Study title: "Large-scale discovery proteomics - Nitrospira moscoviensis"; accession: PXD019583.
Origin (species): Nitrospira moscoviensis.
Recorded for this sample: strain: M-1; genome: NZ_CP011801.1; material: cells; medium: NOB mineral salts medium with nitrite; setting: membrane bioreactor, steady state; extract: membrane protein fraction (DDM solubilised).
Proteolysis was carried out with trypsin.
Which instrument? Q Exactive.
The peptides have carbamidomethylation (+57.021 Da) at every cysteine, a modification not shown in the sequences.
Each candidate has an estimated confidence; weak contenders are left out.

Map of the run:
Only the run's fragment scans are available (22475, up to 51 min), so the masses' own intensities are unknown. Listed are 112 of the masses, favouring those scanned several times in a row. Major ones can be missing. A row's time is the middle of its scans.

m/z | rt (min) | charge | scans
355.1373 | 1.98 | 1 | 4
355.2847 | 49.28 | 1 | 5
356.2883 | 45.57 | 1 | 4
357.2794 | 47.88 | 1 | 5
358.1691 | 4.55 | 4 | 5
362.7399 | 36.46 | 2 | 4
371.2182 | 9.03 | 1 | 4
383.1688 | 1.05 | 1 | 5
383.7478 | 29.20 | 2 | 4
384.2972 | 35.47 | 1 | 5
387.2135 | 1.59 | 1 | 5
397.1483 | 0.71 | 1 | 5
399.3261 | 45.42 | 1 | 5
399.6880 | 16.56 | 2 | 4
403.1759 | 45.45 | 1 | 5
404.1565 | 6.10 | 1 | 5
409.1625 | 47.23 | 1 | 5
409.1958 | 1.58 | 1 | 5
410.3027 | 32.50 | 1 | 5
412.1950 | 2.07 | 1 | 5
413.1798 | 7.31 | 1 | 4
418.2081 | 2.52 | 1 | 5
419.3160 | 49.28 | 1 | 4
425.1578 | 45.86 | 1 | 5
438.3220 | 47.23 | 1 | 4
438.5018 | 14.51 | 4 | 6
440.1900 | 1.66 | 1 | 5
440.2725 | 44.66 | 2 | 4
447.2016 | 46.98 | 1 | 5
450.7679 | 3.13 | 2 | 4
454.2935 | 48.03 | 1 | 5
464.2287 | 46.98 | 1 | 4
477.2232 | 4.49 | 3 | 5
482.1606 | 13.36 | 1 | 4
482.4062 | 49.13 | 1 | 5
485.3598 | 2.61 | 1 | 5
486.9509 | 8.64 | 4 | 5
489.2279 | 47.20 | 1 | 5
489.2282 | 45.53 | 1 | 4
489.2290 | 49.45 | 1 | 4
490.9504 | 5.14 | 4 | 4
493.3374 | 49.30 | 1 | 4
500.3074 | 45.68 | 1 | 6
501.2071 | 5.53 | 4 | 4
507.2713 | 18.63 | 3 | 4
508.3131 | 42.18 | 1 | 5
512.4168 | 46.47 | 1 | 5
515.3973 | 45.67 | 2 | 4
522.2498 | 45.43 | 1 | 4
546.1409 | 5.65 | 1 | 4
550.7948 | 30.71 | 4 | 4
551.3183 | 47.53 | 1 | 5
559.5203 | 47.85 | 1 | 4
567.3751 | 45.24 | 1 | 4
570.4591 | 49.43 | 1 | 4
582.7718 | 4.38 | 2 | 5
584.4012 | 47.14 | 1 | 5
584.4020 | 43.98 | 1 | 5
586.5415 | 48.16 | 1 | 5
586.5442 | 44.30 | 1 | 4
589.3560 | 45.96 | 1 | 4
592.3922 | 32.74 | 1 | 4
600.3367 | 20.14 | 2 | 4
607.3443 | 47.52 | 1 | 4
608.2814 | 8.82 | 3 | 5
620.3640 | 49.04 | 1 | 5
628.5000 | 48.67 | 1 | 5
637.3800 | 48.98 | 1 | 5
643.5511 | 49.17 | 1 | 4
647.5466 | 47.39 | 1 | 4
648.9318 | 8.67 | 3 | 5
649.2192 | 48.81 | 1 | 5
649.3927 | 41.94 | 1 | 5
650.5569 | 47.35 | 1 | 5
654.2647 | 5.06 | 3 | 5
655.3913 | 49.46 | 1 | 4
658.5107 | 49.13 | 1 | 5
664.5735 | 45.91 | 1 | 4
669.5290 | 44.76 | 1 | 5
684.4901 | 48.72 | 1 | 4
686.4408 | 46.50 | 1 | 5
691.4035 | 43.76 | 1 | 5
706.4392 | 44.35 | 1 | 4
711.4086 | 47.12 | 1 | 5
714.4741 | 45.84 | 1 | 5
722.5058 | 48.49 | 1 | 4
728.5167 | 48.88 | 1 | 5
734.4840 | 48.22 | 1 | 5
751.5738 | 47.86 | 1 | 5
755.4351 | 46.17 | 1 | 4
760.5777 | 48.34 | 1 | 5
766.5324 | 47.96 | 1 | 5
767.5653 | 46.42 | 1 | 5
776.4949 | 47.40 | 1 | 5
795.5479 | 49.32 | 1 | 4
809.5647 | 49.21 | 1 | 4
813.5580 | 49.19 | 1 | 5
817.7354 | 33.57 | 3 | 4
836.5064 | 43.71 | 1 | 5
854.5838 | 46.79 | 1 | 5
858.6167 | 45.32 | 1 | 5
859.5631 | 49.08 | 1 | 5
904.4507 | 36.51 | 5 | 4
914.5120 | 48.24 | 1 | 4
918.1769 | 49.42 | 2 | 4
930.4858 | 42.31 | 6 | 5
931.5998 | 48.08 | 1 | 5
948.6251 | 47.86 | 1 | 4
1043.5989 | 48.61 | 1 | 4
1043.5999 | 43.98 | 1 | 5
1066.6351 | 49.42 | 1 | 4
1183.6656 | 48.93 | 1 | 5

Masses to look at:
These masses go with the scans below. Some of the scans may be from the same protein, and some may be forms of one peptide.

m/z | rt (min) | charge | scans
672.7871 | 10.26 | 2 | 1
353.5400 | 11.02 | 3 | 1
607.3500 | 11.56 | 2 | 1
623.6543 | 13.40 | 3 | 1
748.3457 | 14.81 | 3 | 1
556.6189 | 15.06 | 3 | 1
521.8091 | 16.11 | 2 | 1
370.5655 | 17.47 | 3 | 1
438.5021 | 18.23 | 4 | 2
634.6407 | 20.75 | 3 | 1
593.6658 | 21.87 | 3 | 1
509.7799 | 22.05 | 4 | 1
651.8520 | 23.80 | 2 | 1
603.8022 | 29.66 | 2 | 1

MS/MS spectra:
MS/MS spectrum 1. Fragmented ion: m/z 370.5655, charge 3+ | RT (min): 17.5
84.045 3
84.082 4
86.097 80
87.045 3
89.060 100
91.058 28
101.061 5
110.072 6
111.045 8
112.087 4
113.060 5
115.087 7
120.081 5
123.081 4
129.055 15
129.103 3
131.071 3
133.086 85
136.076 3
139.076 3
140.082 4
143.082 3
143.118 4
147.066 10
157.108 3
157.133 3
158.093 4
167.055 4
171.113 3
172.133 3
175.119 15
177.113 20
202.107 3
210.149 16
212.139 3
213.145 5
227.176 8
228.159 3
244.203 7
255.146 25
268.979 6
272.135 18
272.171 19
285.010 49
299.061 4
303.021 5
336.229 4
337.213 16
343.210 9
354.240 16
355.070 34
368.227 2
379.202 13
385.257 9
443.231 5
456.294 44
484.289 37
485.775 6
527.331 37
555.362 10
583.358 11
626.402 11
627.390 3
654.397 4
Hits:
1. RDVIVAALPR: very high
From: Uncharacterized protein (NITMOv2_2413, A0A0K2GD02)
Fragment matches: 86.097 imm(L/I); 456.294 y4; 484.289 b4; 527.331 y5; 255.146 y2-NH3; 272.171 y2; 272.135 b2; 175.119 y1; 626.402 y6; 583.358 b5; 555.362 a5; 343.210 a3; 385.257 y3; 654.397 b6; 158.093 y1-NH3; 112.087 imm(R-NH3); 157.108 y1-H2O; 368.227 y3-NH3

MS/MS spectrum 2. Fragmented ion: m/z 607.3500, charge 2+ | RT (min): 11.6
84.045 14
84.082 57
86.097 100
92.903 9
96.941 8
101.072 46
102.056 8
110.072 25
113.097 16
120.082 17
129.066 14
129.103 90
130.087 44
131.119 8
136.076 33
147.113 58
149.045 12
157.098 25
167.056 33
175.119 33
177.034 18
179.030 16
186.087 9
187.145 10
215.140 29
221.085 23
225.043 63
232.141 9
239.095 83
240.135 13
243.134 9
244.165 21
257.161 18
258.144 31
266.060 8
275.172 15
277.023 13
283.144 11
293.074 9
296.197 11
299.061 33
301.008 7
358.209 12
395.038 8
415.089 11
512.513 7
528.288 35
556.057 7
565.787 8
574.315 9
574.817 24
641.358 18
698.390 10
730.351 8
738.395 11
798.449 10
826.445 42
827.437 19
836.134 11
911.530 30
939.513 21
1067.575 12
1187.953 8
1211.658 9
Hits:
1. LERLEGQLQK: very high
From: Uncharacterized protein (NITMOv2_2413, A0A0K2GD02)
Fragment matches: 86.097 imm(L/I); 129.103 y1-H2O; 147.113 y1; 84.082 imm(K-NH3); 101.072 imm(Q); 130.087 y1-NH3; 826.445 b7; 258.144 y2-NH3; 911.530 a8; 215.140 a2; 939.513 b8; 257.161 y2-H2O; 641.358 b5; 275.172 y2; 84.045 imm(E-H2O); 1067.575 b9; 698.390 b6; 798.449 y7-NH3; 243.134 b2; 102.056 imm(E)

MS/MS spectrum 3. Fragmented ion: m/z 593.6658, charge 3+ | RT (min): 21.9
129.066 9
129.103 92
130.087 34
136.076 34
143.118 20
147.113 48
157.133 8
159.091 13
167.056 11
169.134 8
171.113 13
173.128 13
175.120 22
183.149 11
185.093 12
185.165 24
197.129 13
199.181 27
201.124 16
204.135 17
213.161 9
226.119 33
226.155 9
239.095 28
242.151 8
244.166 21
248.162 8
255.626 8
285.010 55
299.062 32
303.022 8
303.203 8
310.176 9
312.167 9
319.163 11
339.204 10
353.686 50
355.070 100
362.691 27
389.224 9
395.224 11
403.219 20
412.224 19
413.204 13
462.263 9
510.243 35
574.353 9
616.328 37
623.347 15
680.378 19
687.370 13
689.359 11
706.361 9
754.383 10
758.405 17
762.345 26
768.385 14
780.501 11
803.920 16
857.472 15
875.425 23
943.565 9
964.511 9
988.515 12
Hits:
1. (+27.99)-RTSHITVVVAAPSLDGK: moderate
From: Large ribosomal subunit protein uL22 (rplV, A0A0K2G9U8), if the peptide is right
Fragment matches: 129.103 y1-H2O; 353.686 b6-H2O++; 147.113 y1; 616.328 y6; 510.243 b4; 130.087 y1-NH3; 362.691 b6++; 403.219 b7-H2O++; 412.224 b7++; 758.405 y8; 204.135 y2; 857.472 y9; 687.370 y7; 413.204 int PSLD; 319.163 y3; 339.204 int VAAP; 706.361 b6-H2O; 312.167 b5++; 242.151 int VAA; 255.626 b4++

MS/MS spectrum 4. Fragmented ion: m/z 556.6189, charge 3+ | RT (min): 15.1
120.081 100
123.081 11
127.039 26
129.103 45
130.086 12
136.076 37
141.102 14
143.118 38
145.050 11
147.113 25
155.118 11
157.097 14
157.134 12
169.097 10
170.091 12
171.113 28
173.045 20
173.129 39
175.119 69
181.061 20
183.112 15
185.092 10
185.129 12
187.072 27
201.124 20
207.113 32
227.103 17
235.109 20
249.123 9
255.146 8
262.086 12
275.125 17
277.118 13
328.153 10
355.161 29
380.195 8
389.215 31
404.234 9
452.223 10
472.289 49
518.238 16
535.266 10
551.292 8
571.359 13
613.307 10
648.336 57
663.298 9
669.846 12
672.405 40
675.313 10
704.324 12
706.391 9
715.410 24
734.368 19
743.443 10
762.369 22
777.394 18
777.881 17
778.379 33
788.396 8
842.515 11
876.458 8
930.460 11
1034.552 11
Hits:
1. LSELVREHAEDVDR: very high
From: Uncharacterized protein (NITMOv2_2413, A0A0K2GD02)
Fragment matches: 175.119 y1; 173.129 a2; 389.215 y3; 201.124 b2; 734.368 y12++; 777.881 y13++; 183.112 b2-H2O; 669.846 y11++; 704.324 y6; 613.307 y10++

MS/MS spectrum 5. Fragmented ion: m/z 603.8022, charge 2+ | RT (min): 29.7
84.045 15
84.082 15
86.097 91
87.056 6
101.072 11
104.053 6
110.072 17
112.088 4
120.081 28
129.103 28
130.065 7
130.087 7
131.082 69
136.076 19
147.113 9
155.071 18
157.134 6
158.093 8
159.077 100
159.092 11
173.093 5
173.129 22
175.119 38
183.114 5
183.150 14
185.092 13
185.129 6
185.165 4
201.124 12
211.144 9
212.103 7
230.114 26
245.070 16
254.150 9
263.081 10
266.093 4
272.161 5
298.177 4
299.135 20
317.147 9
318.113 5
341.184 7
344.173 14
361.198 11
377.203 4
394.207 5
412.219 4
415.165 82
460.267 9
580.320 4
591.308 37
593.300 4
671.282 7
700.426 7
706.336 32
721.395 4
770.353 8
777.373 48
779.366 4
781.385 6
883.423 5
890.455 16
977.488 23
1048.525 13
Hits:
1. SAASLADMVWR: very high
From: Uncharacterized protein (NITMOv2_2413, A0A0K2GD02)
Fragment matches: 159.077 b2; 86.097 imm(L/I); 131.082 a2; 777.373 y6; 175.119 y1; 591.308 y4; 706.336 y5; 230.114 b3; 977.488 y8; 173.129 int SL-CO; 299.135 b4-H2O; 890.455 y7; 344.173 y2-NH3; 1048.525 y9; 201.124 int SL; 159.092 imm(W); 361.198 y2; 254.150 int ASL-H2O; 317.147 b4; 460.267 y3; 158.093 y1-NH3; 212.103 b3-H2O; 157.134 int LA-CO; 104.053 imm(M); 185.129 int LA; 183.114 int SL-H2O; 272.161 int ASL; 318.113 int ADM; 412.219 b5-H2O; 112.088 imm(R-NH3)

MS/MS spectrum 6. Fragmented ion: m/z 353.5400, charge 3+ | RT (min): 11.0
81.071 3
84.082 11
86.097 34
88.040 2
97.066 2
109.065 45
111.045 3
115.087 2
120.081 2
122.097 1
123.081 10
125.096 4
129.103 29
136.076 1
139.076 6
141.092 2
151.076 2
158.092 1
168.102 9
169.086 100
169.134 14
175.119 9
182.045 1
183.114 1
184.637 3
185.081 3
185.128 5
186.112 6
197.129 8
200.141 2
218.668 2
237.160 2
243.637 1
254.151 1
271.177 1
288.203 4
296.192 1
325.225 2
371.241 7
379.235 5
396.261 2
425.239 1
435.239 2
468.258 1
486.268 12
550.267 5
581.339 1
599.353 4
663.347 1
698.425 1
Hits:
1. AKPVIDM(+15.99)IR: very high
From: Large ribosomal subunit protein uL22 (rplV, A0A0K2G9U8)
Fragment matches: 86.097 imm(L/I); 486.268 y4-CH4SO; 84.082 imm(K-NH3); 175.119 y1; 371.241 y3-CH4SO; 550.267 y4; 379.235 b4-NH3; 288.203 y2; 599.353 y5-CH4SO; 396.261 b4; 435.239 y3; 200.141 b2; 88.040 imm(D); 158.092 y1-NH3; 698.425 y6-CH4SO; 183.114 b2-NH3; 271.177 y2-NH3; 663.347 y5

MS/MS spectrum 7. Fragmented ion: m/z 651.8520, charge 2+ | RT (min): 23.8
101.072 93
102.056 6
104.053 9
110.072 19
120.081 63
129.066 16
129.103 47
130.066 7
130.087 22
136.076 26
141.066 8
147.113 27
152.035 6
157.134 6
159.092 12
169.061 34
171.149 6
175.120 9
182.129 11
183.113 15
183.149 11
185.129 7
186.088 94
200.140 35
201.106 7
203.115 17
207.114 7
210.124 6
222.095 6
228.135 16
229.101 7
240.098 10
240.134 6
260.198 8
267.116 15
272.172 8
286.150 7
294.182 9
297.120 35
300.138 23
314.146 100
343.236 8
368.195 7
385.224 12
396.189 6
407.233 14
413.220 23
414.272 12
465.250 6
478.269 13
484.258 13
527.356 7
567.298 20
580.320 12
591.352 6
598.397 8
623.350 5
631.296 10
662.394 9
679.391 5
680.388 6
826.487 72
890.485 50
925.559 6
Hits:
1. GQQVPMALAM(+15.99)LK: very high
From: Large ribosomal subunit protein uL22 (rplV, A0A0K2G9U8)
Fragment matches: 314.146 b3; 186.088 b2; 101.072 imm(Q); 826.487 y8-CH4SO; 890.485 y8; 129.103 y1-H2O; 297.120 b3-NH3; 169.061 b2-NH3; 147.113 y1; 413.220 b4; 300.138 int PMA; 130.087 y1-NH3; 407.233 y3; 478.269 y4; 484.258 int PMALA; 414.272 y4-CH4SO; 631.296 int PMALAM(+15.99); 662.394 y6; 104.053 imm(M); 343.236 y3-CH4SO; 598.397 y6-CH4SO; 260.198 y2; 527.356 y5-CH4SO; 286.150 a3; 396.189 b4-NH3; 591.352 y5; 925.559 y9-CH4SO

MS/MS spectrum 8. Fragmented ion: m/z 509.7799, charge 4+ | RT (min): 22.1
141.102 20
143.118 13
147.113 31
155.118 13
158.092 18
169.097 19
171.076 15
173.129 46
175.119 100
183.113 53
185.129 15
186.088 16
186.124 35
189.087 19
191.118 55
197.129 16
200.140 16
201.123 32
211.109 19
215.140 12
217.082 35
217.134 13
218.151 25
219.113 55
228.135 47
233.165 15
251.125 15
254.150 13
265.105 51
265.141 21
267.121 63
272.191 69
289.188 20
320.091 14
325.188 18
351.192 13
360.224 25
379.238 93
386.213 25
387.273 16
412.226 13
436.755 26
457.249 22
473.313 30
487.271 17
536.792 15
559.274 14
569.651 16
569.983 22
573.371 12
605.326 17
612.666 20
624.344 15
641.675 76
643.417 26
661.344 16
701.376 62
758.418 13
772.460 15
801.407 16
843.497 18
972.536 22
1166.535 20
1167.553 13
Hits:
1. LSELVREHAEDVDRLVR: very high
From: Uncharacterized protein (NITMOv2_2413, A0A0K2GD02)
Fragment matches: 175.119 y1; 379.238 y6++; 641.675 y16+++; 272.191 y4++; 183.113 b2-H2O; 173.129 a2; 201.123 b2; 436.755 y7++; 569.983 y14+++ iso1; 612.666 y15+++; 158.092 y1-NH3; 605.326 y10++; 387.273 y3; 569.651 y14+++; 536.792 y9++
Probable second peptide in the scan: LNAAGKEAEGILAAAK, charge 3, m/z 509.62; its peaks: 147.113 y1; 218.151 y2; 228.135 b2; 289.188 y3; 360.224 y4; 473.313 y5; 643.417 y7; 772.460 y8; 843.497 y9; 972.536 y10

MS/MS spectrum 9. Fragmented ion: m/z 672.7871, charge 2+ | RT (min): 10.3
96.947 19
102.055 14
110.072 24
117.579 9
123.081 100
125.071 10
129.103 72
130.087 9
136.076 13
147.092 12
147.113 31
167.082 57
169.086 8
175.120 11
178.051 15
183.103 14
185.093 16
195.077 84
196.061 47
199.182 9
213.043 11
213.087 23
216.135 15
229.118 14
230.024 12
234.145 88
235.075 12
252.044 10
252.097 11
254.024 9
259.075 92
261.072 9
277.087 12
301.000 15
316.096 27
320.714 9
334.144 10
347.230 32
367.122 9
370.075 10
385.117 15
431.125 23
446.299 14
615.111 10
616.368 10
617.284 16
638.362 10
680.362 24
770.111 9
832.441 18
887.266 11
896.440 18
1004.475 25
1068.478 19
Hits:
1. EM(+15.99)GDSESM(+15.99)VISK: very high
From: Large ribosomal subunit protein uL22 (rplV, A0A0K2G9U8)
Fragment matches: 259.075 b2-H2O; 234.145 y2; 129.103 y1-H2O; 347.230 y3; 147.113 y1; 316.096 b3-H2O; 680.362 y6; 431.125 b4-H2O; 213.087 b2-CH4SO; 832.441 y8-CH4SO; 896.440 y8; 216.135 y2-H2O; 446.299 y4; 102.055 a1; 277.087 b2; 616.368 y6-CH4SO; 334.144 int SM(+15.99)V; 130.087 y1-NH3

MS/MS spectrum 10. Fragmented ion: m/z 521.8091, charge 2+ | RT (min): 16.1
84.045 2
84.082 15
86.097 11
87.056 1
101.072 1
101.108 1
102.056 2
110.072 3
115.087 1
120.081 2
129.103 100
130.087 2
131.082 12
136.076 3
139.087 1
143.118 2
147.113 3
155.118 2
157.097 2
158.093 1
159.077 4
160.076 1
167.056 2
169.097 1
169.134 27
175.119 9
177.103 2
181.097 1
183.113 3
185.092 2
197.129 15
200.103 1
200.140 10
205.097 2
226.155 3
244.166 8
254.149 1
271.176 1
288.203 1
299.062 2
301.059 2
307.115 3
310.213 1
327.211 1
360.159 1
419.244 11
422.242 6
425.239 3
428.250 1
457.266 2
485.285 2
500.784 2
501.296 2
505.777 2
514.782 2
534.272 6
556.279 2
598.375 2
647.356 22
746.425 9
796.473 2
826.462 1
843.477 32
Compared with scan 6, this peptide measures about 15.99 Da lighter. Recurring here: that scan's b2, y1 and y2. Moved by the same mass: that scan's y3 to 419.244, y4 to 534.272, y5 to 647.356.
Hits:
1. AKPVIDMIR: very high
From: Large ribosomal subunit protein uL22 (rplV, A0A0K2G9U8)
Fragment matches: 843.477 y7; 647.356 y5; 84.082 imm(K-NH3); 419.244 y3; 86.097 imm(L/I); 200.140 b2; 746.425 y6; 175.119 y1; 534.272 y4; 422.242 y7++; 183.113 b2-NH3; 425.239 int PVID; 556.279 int PVIDM; 271.176 y2-NH3; 310.213 int PVI; 101.108 imm(K); 360.159 int IDM; 288.203 y2; 158.093 y1-NH3

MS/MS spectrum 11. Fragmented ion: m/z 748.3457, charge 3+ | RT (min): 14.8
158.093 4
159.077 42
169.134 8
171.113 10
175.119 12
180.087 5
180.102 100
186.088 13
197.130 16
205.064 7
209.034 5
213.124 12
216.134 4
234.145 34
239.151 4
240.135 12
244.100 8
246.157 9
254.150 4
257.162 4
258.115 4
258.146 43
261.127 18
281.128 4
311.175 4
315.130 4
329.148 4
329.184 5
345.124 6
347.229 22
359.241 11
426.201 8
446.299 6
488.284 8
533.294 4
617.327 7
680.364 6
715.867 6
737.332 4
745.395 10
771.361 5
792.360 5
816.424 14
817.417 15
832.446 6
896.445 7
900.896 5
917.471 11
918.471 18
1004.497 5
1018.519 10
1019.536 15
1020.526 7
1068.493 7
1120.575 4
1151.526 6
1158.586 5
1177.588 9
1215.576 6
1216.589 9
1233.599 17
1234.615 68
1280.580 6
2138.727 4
Against scan 9, the neutral mass is about 898.46 Da heavier. The peaks in common include scan 9's y2, y3, y4, y6 and y8.
Hits:
1. SAVANAEQKEM(+15.99)GDSESM(+15.99)VISK: very high
From: Large ribosomal subunit protein uL22 (rplV, A0A0K2G9U8)
Fragment matches: 258.146 b3; 159.077 b2; 234.145 y2; 347.229 y3; 240.135 b3-H2O; 426.201 b5-NH3; 1068.493 y10; 896.445 y8; 680.364 y6; 446.299 y4; 1151.526 y11-CH4SO; 832.446 y8-CH4SO; 1004.497 y10-CH4SO; 329.184 b4; 771.361 b8; 792.360 y14-NH3++; 900.896 y16++; 329.148 int AEQ; 311.175 b4-H2O; 216.134 y2-H2O; 315.130 int NAE
Probable second peptide in the scan: LM(+15.99)GGTTTAQEEIAR, charge 2, m/z 747.37; its peaks: 175.119 y1; 246.157 y2; 261.127 b2; 359.241 y3; 488.284 y4; 617.327 y5; 816.424 y7; 917.471 y8; 1018.519 y9

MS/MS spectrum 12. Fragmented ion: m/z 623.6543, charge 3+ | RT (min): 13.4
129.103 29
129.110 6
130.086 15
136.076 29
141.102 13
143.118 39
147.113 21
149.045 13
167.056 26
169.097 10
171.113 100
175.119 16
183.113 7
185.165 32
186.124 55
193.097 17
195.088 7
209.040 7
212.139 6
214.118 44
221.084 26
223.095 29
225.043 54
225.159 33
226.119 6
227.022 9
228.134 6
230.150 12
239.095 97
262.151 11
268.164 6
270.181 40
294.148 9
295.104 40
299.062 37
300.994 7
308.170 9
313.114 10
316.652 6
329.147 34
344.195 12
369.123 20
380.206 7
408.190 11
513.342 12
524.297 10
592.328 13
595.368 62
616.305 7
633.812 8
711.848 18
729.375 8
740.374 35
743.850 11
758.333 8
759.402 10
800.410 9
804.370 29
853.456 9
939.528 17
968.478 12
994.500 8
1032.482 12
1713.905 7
Hits:
1. VAVIGYGSQGHAHALNM(+15.99)K: very high
From: Ketol-acid reductoisomerase (NADP(+)) (ilvC, A0A0K2G8M2)
Fragment matches: 171.113 b2; 270.181 b3; 143.118 a2; 136.076 imm(Y); 129.103 y1-H2O; 147.113 y1; 711.848 y14-CH4SO++; 130.086 y1-NH3; 344.195 y3-CH4SO; 230.150 y2-CH4SO; 408.190 y3; 743.850 y14++; 800.410 y7; 294.148 y2; 633.812 y12++; 994.500 y9; 729.375 y6

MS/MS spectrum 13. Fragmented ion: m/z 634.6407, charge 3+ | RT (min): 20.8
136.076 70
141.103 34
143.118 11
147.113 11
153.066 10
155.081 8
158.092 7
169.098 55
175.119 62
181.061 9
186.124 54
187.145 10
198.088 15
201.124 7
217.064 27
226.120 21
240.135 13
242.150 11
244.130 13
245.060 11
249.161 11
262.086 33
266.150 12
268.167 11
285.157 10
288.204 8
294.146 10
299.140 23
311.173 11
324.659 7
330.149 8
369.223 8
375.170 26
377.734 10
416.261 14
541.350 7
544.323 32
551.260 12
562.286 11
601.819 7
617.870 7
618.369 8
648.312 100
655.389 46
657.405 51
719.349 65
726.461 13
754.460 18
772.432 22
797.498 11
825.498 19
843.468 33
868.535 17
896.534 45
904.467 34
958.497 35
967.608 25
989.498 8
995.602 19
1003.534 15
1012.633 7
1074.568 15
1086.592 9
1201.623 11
Hits:
1. M(+15.99)NIYYDKDADIQQIR: very high
From: Ketol-acid reductoisomerase (NADP(+)) (ilvC, A0A0K2G8M2)
Fragment matches: 136.076 imm(Y); 175.119 y1; 657.405 y5; 958.497 y8; 843.468 y7; 262.086 b2; 544.323 y4; 375.170 b3; 772.432 y6; 198.088 b2-CH4SO; 416.261 y3; 245.060 b2-NH3; 311.173 b3-CH4SO; 1201.623 y10; 1086.592 y9; 288.204 y2; 158.092 y1-NH3

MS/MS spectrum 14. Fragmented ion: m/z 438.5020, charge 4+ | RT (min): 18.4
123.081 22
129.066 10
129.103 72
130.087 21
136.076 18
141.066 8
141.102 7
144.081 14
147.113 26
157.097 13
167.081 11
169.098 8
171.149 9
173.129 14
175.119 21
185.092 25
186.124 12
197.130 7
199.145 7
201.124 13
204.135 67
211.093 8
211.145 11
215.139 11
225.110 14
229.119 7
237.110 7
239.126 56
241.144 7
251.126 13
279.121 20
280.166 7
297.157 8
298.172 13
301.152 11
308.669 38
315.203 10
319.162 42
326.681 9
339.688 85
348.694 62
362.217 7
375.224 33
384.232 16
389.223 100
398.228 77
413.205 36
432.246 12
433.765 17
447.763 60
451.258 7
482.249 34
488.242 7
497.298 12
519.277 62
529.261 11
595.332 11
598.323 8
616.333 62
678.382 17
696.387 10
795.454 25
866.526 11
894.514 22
Hits:
1. RTSHITVVVAAPSLDGK: very high
From: Large ribosomal subunit protein uL22 (rplV, A0A0K2G9U8)
Fragment matches: 389.223 b7-H2O++; 339.688 b6-H2O++; 398.228 b7++; 129.103 y1-H2O; 204.135 y2; 519.277 y5; 616.333 y6; 348.694 b6++; 447.763 b8++; 319.162 y3; 308.669 y6++; 413.205 int PSLD; 482.249 b4; 147.113 y1; 795.454 b7; 185.092 int PS; 894.514 b8; 130.087 y1-NH3; 173.129 int TV-CO; 201.124 int TV; 298.172 b5++; 157.097 int PS-CO; 432.246 y4; 497.298 b9++; 186.124 y2-H2O; 215.139 int IT; 595.332 b5; 866.526 a8; 167.081 int PS-H2O; 301.152 y3-H2O; 696.387 b6; 171.149 int VV-CO; 598.323 y6-H2O; 169.098 int AP; 199.145 int VV; 197.130 int IT-H2O; 141.102 int AP-CO; 229.119 int LD

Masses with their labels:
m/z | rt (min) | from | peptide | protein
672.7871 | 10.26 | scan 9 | EM(+15.99)GDSESM(+15.99)VISK | rplV
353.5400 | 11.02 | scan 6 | AKPVIDM(+15.99)IR | rplV
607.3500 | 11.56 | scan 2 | LERLEGQLQK | Uncharacterized protein (A0A0K2GD02)
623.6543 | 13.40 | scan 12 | VAVIGYGSQGHAHALNM(+15.99)K | ilvC
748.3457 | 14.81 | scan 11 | SAVANAEQKEM(+15.99)GDSESM(+15.99)VISK | rplV
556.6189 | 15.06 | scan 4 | LSELVREHAEDVDR | Uncharacterized protein (A0A0K2GD02)
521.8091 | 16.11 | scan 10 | AKPVIDMIR | rplV
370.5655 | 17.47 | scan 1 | RDVIVAALPR | Uncharacterized protein (A0A0K2GD02)
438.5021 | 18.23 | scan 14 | RTSHITVVVAAPSLDGK | rplV
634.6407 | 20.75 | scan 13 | M(+15.99)NIYYDKDADIQQIR | ilvC
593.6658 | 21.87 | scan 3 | (+27.99)-RTSHITVVVAAPSLDGK (uncertain) | rplV, if the peptide is right
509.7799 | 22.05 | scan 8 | LSELVREHAEDVDRLVR | Uncharacterized protein (A0A0K2GD02)
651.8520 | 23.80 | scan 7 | GQQVPMALAM(+15.99)LK | rplV
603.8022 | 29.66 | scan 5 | SAASLADMVWR | Uncharacterized protein (A0A0K2GD02)

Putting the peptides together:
- Scans 1, 2, 4, 5 and 8: 5 peptides of Uncharacterized protein (NITMOv2_2413, A0A0K2GD02). These scans cover residues 3-12 and 25-62 of its 100 residues.
- Scans 6, 7, 9, 10, 11 and 14: 5 peptides of Large ribosomal subunit protein uL22 (rplV, A0A0K2G9U8). These scans cover residues 18-38, 54-74 and 100-116 of its 118 residues. Scan 3 may belong here too.
- Scans 12 and 13: 2 peptides of Ketol-acid reductoisomerase (NADP(+)) (ilvC, A0A0K2G8M2). These scans cover residues 1-15 and 19-36 of its 337 residues.